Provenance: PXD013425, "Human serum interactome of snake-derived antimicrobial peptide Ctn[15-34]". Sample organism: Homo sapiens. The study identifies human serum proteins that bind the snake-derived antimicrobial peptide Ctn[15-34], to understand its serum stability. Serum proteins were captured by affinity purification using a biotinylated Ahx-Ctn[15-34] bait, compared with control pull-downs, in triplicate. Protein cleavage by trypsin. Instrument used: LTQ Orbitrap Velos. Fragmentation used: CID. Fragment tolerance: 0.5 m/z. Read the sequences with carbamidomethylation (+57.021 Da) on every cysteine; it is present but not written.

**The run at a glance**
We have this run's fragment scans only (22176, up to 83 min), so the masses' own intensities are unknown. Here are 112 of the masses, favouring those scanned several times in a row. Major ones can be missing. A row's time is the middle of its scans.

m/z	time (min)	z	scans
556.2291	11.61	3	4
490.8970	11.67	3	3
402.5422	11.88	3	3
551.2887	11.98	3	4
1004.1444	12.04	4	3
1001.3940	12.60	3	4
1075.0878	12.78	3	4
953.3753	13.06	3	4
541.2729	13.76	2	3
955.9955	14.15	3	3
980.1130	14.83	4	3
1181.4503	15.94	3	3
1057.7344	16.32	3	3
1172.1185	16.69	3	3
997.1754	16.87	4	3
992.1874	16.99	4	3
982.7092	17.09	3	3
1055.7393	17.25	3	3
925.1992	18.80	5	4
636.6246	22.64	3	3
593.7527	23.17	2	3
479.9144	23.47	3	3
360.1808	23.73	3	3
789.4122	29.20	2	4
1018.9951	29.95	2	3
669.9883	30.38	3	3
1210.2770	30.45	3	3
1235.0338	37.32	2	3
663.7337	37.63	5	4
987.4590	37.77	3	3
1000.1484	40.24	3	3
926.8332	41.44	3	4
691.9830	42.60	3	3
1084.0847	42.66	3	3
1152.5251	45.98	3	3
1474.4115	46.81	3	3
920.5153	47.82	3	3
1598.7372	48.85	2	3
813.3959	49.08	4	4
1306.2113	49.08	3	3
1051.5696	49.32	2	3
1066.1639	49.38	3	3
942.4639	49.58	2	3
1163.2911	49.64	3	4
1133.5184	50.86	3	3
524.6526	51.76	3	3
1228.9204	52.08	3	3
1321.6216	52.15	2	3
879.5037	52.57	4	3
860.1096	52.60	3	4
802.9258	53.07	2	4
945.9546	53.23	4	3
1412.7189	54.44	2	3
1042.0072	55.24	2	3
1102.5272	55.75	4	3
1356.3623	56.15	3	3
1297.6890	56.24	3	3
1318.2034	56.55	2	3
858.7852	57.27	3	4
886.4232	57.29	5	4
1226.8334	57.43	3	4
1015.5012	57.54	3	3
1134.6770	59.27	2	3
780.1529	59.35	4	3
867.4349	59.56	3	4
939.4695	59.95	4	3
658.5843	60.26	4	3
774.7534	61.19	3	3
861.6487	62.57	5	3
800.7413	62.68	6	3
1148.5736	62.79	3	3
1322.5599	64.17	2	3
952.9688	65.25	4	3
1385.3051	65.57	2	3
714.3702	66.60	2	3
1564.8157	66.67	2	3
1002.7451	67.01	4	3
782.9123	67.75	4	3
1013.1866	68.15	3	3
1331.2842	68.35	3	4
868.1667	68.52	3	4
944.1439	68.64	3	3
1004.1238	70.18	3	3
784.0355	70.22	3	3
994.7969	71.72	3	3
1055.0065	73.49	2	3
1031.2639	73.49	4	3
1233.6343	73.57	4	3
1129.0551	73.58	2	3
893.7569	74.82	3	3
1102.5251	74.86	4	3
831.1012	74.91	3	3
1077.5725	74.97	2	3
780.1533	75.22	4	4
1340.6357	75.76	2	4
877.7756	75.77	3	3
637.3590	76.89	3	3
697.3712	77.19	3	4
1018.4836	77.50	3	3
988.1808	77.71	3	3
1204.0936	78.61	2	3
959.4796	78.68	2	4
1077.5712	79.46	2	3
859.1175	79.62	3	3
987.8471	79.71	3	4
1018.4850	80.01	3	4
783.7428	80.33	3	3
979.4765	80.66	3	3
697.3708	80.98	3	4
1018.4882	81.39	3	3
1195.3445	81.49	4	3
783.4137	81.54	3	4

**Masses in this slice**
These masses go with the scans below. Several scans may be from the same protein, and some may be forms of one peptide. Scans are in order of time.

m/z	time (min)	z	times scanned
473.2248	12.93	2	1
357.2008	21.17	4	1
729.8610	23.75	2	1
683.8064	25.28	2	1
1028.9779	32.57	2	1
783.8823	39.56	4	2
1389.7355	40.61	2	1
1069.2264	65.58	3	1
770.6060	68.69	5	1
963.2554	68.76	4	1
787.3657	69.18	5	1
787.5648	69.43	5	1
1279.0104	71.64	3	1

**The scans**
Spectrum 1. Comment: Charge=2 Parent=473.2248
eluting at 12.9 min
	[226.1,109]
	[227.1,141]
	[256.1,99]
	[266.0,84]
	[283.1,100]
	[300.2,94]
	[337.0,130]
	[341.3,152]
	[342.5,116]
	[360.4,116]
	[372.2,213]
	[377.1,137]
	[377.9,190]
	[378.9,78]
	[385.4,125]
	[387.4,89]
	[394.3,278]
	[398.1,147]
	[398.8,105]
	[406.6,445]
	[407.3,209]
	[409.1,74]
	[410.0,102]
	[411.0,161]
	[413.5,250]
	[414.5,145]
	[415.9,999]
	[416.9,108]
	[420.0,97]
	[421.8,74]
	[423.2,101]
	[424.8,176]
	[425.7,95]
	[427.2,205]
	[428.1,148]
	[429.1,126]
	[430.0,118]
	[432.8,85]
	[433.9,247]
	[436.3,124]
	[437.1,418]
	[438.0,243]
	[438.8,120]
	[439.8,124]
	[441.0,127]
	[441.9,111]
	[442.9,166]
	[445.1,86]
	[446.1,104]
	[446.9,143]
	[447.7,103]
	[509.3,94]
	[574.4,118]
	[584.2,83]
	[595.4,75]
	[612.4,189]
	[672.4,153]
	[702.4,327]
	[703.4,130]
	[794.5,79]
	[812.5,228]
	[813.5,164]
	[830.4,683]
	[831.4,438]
Call: GTDYHKQP - 0.99
Source protein: Complement factor B (CFB, P00751)
Ions assigned: 227.1 [y2-NH3], 256.1 [b3-H2O], 372.2 [y3], 409.1 [a4], 415.9 [b7++], 437.1 [b4], 509.3 [y4], 672.4 [y5], 702.4 [b6], 703.4 [b6 13C], 830.4 [b7], 831.4 [b7 13C]

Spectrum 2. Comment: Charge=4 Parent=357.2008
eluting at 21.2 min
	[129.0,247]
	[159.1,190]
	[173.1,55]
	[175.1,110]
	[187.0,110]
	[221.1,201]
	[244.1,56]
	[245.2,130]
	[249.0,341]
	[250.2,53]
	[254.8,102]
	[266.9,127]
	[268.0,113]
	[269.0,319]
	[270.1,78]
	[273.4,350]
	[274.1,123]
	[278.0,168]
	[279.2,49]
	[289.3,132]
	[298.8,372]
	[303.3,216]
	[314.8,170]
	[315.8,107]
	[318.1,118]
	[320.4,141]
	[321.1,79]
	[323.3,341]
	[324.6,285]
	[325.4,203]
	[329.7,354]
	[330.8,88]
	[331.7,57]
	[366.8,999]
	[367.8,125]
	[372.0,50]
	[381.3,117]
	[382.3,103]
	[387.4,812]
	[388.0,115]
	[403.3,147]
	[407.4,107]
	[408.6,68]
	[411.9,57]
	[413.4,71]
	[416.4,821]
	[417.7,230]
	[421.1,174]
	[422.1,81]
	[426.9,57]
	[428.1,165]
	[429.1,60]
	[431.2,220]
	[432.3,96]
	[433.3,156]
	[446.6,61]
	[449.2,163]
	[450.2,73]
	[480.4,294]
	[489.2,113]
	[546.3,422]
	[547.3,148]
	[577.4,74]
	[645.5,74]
Call: EHSIKVSVGGEKR - 0.99
Source protein: Complement factor B (CFB, P00751)
Ions assigned: 175.1 [y1], 245.2 [y4++ or y7+++], 249.0 [b2-H2O], 303.3 [y2], 323.3 [y6++], 366.8 [y7++], 387.4 [y11+++], 416.4 [y8++], 449.2 [b4-H2O], 480.4 [y9++], 489.2 [y4], 546.3 [y5], 547.3 [y5 13C], 577.4 [b5-H2O], 645.5 [y6]

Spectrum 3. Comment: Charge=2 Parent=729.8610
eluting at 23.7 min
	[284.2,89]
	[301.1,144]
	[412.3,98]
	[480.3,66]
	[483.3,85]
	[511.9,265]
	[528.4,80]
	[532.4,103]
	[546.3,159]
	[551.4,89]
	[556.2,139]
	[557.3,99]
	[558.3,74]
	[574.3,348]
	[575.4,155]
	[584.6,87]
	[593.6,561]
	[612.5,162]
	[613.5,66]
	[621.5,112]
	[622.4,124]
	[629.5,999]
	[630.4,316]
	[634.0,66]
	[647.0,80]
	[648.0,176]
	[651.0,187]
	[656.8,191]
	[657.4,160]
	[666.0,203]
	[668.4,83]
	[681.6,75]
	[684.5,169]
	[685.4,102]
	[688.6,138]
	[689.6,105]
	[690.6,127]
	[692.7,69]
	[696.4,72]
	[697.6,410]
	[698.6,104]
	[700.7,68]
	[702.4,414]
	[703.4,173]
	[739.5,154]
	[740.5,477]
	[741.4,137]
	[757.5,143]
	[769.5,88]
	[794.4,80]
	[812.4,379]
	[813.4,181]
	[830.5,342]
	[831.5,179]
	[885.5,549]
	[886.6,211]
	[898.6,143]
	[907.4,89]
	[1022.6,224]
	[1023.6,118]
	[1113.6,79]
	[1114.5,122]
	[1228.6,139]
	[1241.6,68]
Against scan 1, this peptide measures about 513.27 Da heavier. Recurring here: that scan's b6 and b7. Shifted by that mass: that scan's y3 to 885.5 (y7 here), y4 to 1022.6 (y8 here).
Call: GTDYHKQPWQAK - 0.99
Source protein: Complement factor B (CFB, P00751)
Ions assigned: 511.9 [y8++], 532.4 [y4], 546.3 [a5], 574.3 [b5], 575.4 [b5 13C], 593.6 [y9++], 621.5 [b10++], 629.5 [y5], 630.4 [y5 13C], 651.0 [y10++], 684.5 [b6-H2O], 702.4 [b6], 703.4 [b6 13C], 739.5 [y6-H2O], 740.5 [y6-NH3], 741.4 [y6-NH3 13C], 757.5 [y6], 812.4 [b7-H2O], 830.5 [b7], 831.5 [b7 13C], 885.5 [y7], 886.6 [y7 13C], 1022.6 [y8], 1023.6 [y8 13C], 1113.6 [b9], 1241.6 [b10]

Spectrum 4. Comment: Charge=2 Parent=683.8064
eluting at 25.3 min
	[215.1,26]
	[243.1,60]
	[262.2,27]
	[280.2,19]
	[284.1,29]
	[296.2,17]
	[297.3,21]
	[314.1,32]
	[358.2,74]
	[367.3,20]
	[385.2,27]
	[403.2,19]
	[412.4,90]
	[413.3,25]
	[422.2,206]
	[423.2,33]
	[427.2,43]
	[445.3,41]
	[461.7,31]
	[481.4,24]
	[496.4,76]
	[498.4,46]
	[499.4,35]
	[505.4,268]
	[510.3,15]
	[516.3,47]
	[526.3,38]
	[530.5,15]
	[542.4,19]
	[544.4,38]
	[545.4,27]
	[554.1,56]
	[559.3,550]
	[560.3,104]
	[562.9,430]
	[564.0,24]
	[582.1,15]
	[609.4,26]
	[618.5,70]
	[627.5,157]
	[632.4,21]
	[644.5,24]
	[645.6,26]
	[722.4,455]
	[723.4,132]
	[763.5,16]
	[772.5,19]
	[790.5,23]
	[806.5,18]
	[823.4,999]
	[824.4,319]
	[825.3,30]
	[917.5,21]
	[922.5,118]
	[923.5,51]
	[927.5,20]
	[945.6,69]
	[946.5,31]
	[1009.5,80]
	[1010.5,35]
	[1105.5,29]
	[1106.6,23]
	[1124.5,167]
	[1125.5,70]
Call: LEDSVTYHCSR - 0.99
Source protein: Complement factor B (CFB, P00751)
Ions assigned: 215.1 [a2], 243.1 [b2], 262.2 [y2], 358.2 [b3], 412.4 [y6++], 422.2 [y3], 423.2 [y3 13C], 427.2 [b4-H2O], 445.3 [b4], 505.4 [y8++], 516.3 [a5], 526.3 [b5-H2O], 544.4 [b5], 559.3 [y4], 560.3 [y4 13C], 562.9 [y9++], 627.5 [y10++], 722.4 [y5], 723.4 [y5 13C], 790.5 [b7-H2O], 823.4 [y6], 824.4 [y6 13C], 917.5 [a8], 922.5 [y7], 923.5 [y7 13C], 927.5 [b8-H2O], 945.6 [b8], 946.5 [b8 13C], 1009.5 [y8], 1010.5 [y8 13C], 1105.5 [b9], 1124.5 [y9], 1125.5 [y9 13C]

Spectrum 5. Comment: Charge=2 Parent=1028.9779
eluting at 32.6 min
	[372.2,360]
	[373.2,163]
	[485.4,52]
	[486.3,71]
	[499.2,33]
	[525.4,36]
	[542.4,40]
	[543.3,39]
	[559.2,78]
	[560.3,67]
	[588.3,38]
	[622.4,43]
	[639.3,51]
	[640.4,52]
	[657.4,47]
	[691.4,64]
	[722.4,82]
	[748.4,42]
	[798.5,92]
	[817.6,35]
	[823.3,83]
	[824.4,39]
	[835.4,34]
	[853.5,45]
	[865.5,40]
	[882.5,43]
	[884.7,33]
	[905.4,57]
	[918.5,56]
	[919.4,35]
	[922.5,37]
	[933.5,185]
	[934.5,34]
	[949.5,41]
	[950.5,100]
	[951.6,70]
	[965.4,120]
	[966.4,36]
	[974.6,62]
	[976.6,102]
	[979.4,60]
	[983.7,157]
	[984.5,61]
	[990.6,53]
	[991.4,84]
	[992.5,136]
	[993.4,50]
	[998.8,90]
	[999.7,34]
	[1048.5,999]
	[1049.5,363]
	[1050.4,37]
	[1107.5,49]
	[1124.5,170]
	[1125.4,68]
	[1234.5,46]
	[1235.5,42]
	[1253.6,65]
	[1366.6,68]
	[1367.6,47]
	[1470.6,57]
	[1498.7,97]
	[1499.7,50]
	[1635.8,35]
Relative to scan 4, the neutral mass is about 690.34 Da heavier. Shared peaks include scan 4's y4, y5, y6, y7 and y9. Moved by the same mass: that scan's b2 to 933.5 (b8 here), b3 to 1048.5 (b9 here), b5 to 1234.5 (b11 here), b8 to 1635.8 (b14 here).
Call: VGSQYRLEDSVTYHCSR - 0.99
Source protein: Complement factor B (CFB, P00751)
Ions assigned: 372.2 [b4], 559.2 [y4], 691.4 [b6], 722.4 [y5], 823.3 [y6], 824.4 [y6 13C], 922.5 [y7], 933.5 [b8], 934.5 [b8 13C], 979.4 [y16++], 991.4 [y8-H2O], 992.5 [y8-NH3], 993.4 [y8-NH3 13C], 1048.5 [b9], 1049.5 [b9 13C], 1124.5 [y9], 1125.4 [y9 13C], 1234.5 [b11], 1253.6 [y10], 1366.6 [y11], 1367.6 [y11 13C], 1498.7 [b13], 1499.7 [b13 13C], 1635.8 [b14]

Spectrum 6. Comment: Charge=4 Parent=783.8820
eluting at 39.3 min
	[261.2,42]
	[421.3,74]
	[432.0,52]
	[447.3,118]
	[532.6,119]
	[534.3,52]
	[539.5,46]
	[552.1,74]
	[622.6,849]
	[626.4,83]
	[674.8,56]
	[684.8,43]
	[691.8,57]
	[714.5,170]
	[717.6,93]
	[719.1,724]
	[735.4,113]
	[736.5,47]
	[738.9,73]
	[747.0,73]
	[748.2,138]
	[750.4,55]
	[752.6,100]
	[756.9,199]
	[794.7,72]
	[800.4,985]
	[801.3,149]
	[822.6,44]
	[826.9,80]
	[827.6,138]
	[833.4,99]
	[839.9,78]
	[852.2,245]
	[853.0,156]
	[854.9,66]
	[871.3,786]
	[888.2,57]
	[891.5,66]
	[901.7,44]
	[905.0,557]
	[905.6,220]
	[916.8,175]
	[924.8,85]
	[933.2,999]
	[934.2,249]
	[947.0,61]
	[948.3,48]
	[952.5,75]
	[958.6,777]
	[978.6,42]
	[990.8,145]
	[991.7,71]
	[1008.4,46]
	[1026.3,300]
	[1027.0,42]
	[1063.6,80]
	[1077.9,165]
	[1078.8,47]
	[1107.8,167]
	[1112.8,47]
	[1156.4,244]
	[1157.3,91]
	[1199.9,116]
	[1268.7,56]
Call: FLCTGGVSPYADPN(deam)TCRGDSGGPLIVHKR - 0.85
Source protein: Complement factor B (CFB, P00751)
Ions assigned: 261.2 [b2], 421.3 [b3], 432.0 [y7++], 532.6 [y10++], 539.5 [y4], 622.6 [y17+++], 735.4 [b7], 736.5 [b7 13C], 800.4 [y22+++], 822.6 [b8], 826.9 [y15++], 833.4 [y23+++], 852.2 [y24+++], 871.3 [b16++ or y25+++], 905.0 [y26+++], 933.2 [y17++], 958.6 [y9-H2O], 990.8 [y18++], 1026.3 [y19++], 1063.6 [y10], 1107.8 [y20++ or b21++], 1156.4 [y21++], 1199.9 [y22++], 1268.7 [b12]

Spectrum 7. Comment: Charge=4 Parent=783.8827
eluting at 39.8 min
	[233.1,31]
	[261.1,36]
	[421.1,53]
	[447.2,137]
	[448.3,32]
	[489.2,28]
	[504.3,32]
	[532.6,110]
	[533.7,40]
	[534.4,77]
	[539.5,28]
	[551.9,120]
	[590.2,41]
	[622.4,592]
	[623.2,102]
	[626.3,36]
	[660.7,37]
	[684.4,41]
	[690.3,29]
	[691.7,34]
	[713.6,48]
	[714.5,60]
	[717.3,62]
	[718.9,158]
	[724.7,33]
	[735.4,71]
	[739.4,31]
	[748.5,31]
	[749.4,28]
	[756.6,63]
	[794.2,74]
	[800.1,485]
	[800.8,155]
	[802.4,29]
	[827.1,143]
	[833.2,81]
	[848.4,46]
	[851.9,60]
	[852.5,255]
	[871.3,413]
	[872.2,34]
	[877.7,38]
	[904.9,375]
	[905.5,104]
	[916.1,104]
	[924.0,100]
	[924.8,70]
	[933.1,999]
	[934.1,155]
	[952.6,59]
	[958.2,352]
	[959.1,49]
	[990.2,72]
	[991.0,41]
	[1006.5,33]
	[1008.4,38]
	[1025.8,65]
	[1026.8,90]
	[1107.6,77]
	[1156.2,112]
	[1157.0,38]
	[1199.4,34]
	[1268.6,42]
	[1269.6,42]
Same precursor as scan 6 and at about the same time. Shared peaks include that scan's y15++, y17++, y17+++, y21++, y22+++, y23+++, y24+++ and y26+++.
Call: FLCTGGVSPYADPN(deam)TCRGDSGGPLIVHKR - 0.60
Source protein: Complement factor B (CFB, P00751), if the peptide is right
Ions assigned: 261.1 [b2], 421.1 [b3], 504.3 [b4-H2O], 532.6 [y10++], 539.5 [y4], 551.9 [y15+++], 622.4 [y17+++], 717.3 [b7-H2O], 735.4 [b7], 748.5 [y6-NH3], 800.1 [y22+++], 827.1 [y15++], 833.2 [y23+++], 852.5 [y24+++], 871.3 [b16++ or y25+++], 904.9 [y26+++], 924.0 [y17-H2O++], 933.1 [y17++], 958.2 [y27+++], 1156.2 [y21++], 1268.6 [b12]

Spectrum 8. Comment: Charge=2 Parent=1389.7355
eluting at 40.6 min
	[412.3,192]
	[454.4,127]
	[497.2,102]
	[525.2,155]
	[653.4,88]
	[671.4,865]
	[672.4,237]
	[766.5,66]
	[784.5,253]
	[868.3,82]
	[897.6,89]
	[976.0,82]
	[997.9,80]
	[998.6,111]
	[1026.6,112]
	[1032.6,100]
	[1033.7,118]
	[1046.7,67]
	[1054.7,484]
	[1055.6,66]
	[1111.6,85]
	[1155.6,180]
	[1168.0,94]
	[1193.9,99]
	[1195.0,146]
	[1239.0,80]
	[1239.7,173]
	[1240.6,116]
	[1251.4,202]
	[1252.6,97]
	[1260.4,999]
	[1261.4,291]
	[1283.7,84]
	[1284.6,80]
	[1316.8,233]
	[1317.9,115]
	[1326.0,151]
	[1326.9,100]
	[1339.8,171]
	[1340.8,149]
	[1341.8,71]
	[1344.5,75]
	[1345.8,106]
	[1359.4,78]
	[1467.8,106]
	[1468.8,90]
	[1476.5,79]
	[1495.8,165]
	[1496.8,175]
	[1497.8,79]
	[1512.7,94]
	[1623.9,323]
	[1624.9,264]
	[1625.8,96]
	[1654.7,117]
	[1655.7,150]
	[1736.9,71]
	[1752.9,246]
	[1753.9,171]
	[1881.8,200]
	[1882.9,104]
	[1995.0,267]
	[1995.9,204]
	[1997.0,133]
Call: ALRLPPTTTCQQQKEELLPAQDIK - 0.90
Source protein: Complement factor B (CFB, P00751)
Ions assigned: 454.4 [b4], 653.4 [y6-H2O], 671.4 [y6], 672.4 [y6 13C], 766.5 [y7-H2O], 784.5 [y7], 897.6 [y8], 997.9 [b17++], 1026.6 [y9], 1054.7 [b18++], 1111.6 [b10], 1155.6 [y10], 1239.7 [b11], 1240.6 [b11 13C], 1260.4 [b22++], 1283.7 [y11], 1284.6 [y11 13C], 1316.8 [b23++], 1467.8 [a13], 1495.8 [b13], 1496.8 [b13 13C], 1623.9 [b14], 1624.9 [b14 13C], 1752.9 [b15], 1753.9 [b15 13C], 1881.8 [b16], 1882.9 [b16 13C], 1995.0 [b17], 1995.9 [b17 13C]

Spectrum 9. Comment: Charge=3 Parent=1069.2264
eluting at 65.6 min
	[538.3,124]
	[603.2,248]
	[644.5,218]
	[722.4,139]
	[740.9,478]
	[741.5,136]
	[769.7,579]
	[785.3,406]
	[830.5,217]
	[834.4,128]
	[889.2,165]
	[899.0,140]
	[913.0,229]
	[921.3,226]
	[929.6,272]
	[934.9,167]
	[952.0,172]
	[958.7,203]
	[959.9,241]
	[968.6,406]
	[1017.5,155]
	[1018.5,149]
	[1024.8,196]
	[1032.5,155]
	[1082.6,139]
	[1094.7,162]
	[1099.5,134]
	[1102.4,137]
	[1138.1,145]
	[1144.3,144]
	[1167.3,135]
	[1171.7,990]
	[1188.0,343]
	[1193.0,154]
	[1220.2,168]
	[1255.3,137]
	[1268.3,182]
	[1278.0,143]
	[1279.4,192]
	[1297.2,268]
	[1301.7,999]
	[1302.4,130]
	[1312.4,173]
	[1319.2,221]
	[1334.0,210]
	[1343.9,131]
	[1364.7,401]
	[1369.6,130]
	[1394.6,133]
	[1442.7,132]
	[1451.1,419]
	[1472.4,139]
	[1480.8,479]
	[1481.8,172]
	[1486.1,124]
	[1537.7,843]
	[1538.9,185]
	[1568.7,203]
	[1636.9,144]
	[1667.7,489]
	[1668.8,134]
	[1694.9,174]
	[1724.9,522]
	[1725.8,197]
Call: NPREDYLDVYVFGVGPLVNQVNINALASK via the M+1 peak - 0.90
Source protein: Complement factor B (CFB, P00751)
Ions assigned: 603.2 [y6], 740.9 [y14++], 769.7 [y15++], 785.3 [b13++], 830.5 [y8], 834.4 [b14++], 921.3 [y18++], 929.6 [y9], 1017.5 [b18++], 1102.4 [b9], 1171.7 [y11], 1188.0 [b21++], 1297.2 [y24++], 1301.7 [b23++], 1364.7 [b11], 1394.6 [b25++], 1451.1 [b26++], 1480.8 [y14], 1481.8 [y14 13C], 1537.7 [y15], 1538.9 [y15 13C], 1568.7 [b13], 1636.9 [y16], 1667.7 [b14], 1668.8 [b14 13C], 1724.9 [b15], 1725.8 [b15 13C]

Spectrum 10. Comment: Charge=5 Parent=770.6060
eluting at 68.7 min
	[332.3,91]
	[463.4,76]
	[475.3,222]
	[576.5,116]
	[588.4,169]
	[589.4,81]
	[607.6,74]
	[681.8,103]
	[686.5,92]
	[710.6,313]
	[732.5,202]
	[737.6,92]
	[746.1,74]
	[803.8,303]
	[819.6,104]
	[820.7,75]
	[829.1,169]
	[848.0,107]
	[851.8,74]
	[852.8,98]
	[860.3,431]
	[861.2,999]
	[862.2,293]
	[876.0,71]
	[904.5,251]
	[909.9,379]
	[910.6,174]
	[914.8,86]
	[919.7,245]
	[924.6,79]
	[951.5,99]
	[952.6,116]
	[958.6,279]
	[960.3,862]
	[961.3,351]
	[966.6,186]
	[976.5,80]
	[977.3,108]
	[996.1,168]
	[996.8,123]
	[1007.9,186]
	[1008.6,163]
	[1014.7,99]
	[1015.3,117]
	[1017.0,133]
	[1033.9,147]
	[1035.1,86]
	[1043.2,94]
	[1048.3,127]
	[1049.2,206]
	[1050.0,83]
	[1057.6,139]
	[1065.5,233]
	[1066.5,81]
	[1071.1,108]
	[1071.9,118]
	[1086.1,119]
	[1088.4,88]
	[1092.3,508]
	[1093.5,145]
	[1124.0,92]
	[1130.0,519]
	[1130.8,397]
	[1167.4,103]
Call: HVIILMTDGLHNM(ox)GGDPITVIDEIRDLLYIGKDR - 0.75 / HVIILM(ox)TDGLHNMGGDPITVIDEIRDLLYIGKDR - 0.25
The fragments leave the site open.
Source protein: Complement factor B (CFB, P00751)
Ions assigned (top candidate): 332.3 [b3-H2O], 463.4 [b4], 475.3 [y4], 576.5 [b5], 588.4 [y5], 589.4 [y5 13C], 710.6 [y18+++], 746.1 [y12++], 803.8 [b15++ or y13++], 860.3 [y14++], 861.2 [b16++], 909.9 [b17++ or y15++], 960.3 [y16++], 976.5 [y26+++], 996.1 [b27+++], 1014.7 [y27+++], 1092.3 [y9 or y29+++], 1130.0 [y30+++]

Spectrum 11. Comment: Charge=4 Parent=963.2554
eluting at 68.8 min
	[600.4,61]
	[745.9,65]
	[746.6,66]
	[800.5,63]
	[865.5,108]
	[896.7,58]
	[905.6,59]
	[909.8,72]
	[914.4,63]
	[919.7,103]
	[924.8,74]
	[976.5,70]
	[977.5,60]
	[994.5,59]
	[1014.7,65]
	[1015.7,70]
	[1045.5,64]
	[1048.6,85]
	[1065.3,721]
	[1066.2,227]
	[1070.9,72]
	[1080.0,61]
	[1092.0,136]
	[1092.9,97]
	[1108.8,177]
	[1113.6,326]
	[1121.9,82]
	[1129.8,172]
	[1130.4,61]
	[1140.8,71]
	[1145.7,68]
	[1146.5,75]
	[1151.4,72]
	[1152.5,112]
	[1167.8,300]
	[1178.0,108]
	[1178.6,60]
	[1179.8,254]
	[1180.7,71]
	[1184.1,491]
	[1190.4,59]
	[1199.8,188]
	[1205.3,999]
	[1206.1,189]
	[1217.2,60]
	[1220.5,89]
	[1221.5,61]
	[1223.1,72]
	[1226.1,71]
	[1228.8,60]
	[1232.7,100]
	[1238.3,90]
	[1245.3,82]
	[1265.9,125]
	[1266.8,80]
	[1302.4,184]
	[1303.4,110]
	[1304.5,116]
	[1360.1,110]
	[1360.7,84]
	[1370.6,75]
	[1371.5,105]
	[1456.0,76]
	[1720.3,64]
Call: HVIILM(ox)TDGLHNMGGDPITVIDEIRDLLYIGKDR via the M+1 peak - 0.55 / HVIILM(ox)TDGLHN(deam)MGGDPITVIDEIRDLLYIGKDR - 0.30
Source protein: Complement factor B (CFB, P00751)
Ions assigned (top candidate): 1065.3 [y18++], 1092.0 [y29+++], 1113.6 [b21-H2O++ or y19-H2O++], 1129.8 [y30+++], 1151.4 [y20++], 1179.8 [y21++], 1205.3 [y32+++], 1228.8 [b11-H2O], 1238.3 [y33+++], 1245.3 [y22++], 1302.4 [y23++], 1360.7 [b12], 1456.0 [y26++]

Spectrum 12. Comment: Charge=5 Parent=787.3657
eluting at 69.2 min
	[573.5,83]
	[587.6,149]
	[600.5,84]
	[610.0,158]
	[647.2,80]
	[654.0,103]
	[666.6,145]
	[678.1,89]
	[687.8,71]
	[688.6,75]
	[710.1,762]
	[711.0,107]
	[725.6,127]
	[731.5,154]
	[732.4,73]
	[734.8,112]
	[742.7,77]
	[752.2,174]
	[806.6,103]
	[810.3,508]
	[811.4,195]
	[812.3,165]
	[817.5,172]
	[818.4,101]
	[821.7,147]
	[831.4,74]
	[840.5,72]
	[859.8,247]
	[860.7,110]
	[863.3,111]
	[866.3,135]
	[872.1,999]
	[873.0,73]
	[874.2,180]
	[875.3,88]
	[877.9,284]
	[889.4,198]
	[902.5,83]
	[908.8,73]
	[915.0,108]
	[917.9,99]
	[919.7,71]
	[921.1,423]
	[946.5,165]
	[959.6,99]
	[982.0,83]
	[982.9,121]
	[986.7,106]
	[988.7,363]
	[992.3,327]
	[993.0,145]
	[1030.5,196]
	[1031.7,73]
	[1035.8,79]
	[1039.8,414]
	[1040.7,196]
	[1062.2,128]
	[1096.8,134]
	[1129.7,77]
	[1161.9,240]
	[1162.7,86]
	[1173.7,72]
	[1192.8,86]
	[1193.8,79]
Call: VKDMENLEDVFYQMIDESQSLSLCGM(ox)VWEHRK - 0.90
Source protein: Complement factor B (CFB, P00751)
Ions assigned: 587.6 [b10++], 610.0 [y9++], 710.1 [y11++], 806.6 [b13++], 810.3 [y13++], 872.1 [b14++ or y21+++], 921.1 [y22+++], 959.6 [b8], 982.0 [y16++], 992.3 [y24+++], 1039.8 [y17++], 1161.9 [y19++], 1173.7 [b10]

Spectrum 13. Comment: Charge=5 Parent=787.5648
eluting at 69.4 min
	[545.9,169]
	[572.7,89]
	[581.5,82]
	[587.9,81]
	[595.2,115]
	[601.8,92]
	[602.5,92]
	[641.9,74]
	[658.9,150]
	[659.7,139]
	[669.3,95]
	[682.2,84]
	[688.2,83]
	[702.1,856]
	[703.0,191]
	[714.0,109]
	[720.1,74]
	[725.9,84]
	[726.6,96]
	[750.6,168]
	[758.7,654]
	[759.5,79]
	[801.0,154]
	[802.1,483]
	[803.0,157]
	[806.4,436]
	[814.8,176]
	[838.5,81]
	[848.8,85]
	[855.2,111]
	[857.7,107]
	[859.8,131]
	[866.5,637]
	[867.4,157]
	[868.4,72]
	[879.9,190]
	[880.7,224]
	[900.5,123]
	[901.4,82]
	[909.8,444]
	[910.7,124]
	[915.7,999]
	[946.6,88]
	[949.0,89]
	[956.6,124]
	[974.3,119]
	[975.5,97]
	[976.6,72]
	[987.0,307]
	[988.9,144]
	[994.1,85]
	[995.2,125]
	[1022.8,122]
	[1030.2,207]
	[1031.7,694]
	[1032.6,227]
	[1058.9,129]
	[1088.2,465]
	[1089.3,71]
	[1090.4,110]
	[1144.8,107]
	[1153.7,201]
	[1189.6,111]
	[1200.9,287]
Call: VKDM(ox)ENLEDVFYQMIDESQ(deam)SLSLCGMVWEHRK - 0.35 / VKDM(ox)ENLEDVFYQMIDESQSLSLCGMVWEHRK via the M+1 peak - 0.30 / VKDM(ox)ENLEDVFYQ(deam)MIDESQSLSLCGMVWEHRK - 0.10
Source protein: Complement factor B (CFB, P00751), if the peptide is right
Ions assigned (top candidate): 545.9 [b9++], 595.2 [b10++], 702.1 [y11++], 720.1 [y18-H2O+++], 750.6 [b12++], 758.7 [y12++], 802.1 [y13++], 866.5 [y14++], 879.9 [b14++], 915.7 [y22+++], 994.1 [b16++], 1031.7 [y17++], 1090.4 [b9], 1189.6 [b10]

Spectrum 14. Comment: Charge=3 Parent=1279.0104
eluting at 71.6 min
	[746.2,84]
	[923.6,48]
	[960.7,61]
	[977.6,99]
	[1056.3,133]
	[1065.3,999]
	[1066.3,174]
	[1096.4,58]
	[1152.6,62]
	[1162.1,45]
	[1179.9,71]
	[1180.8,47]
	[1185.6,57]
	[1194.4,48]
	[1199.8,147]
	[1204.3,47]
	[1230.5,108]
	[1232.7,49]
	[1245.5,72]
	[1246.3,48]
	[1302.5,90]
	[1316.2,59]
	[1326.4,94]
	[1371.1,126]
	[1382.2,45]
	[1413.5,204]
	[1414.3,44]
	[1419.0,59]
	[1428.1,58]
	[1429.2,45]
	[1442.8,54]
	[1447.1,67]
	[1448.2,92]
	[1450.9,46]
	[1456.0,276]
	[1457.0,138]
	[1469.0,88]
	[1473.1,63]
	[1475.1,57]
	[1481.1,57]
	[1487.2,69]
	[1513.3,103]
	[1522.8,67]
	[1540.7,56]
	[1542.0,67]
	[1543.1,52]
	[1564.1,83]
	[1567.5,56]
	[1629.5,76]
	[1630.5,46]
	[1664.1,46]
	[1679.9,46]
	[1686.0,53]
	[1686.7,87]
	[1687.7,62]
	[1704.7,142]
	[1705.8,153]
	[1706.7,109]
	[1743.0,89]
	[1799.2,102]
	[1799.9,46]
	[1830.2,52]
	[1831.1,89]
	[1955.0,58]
Call: HVIILMTDGLHNMGGDPITVIDEIRDLLYIGKDR via the M+2 peak - 0.75 / HVIILMTDGLHN(deam)MGGDPITVIDEIRDLLYIGKDR via the M+1 peak - 0.15
Either deamidation, or the instrument picked a heavier isotope.
Source protein: Complement factor B (CFB, P00751)
Ions assigned (top candidate): 746.2 [y12++], 923.6 [b8], 977.6 [y8], 1056.3 [y18-H2O++ or y18-NH3++], 1065.3 [y18++], 1179.9 [y21++], 1199.8 [y32+++], 1230.5 [b11], 1302.5 [y23++], 1371.1 [b25++ or y24++], 1456.0 [y26++], 1513.3 [y27++], 1542.0 [b28++], 1564.1 [y28++], 1629.5 [y29++], 1679.9 [b30++], 1686.0 [y30++], 1686.7 [b16-H2O], 1704.7 [b16], 1705.8 [b16 13C], 1799.2 [y32++], 1799.9 [y15-H2O], 1830.2 [b33++]

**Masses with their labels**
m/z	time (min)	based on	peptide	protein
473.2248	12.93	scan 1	GTDYHKQP	CFB
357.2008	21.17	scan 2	EHSIKVSVGGEKR	CFB
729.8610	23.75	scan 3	GTDYHKQPWQAK	CFB
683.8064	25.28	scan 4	LEDSVTYHCSR	CFB
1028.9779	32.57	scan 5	VGSQYRLEDSVTYHCSR	CFB
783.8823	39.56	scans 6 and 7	FLCTGGVSPYADPN(deam)TCRGDSGGPLIVHKR	CFB
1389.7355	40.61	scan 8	ALRLPPTTTCQQQKEELLPAQDIK	CFB
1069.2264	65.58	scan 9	NPREDYLDVYVFGVGPLVNQVNINALASK via the M+1 peak	CFB
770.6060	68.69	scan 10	HVIILMTDGLHNM(ox)GGDPITVIDEIRDLLYIGKDR (site uncertain)	CFB
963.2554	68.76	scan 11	HVIILM(ox)TDGLHNMGGDPITVIDEIRDLLYIGKDR via the M+1 peak (modification uncertain)	CFB
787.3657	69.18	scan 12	VKDMENLEDVFYQMIDESQSLSLCGM(ox)VWEHRK	CFB
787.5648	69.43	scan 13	VKDM(ox)ENLEDVFYQMIDESQ(deam)SLSLCGMVWEHRK (only a guess)	CFB, if the peptide is right
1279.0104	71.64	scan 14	HVIILMTDGLHNMGGDPITVIDEIRDLLYIGKDR via the M+2 peak (uncertain)	CFB

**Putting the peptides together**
- Scans 1, 2, 3, 4, 5, 6, 8, 9, 10, 11, 12 and 14: 10 peptides of Complement factor B (CFB, P00751). These scans cover residues 177-193, 382-415, 417-445, 455-498, 534-546, 606-629 and 680-708 of its 764 residues. Scans 7 and 13 may belong here too.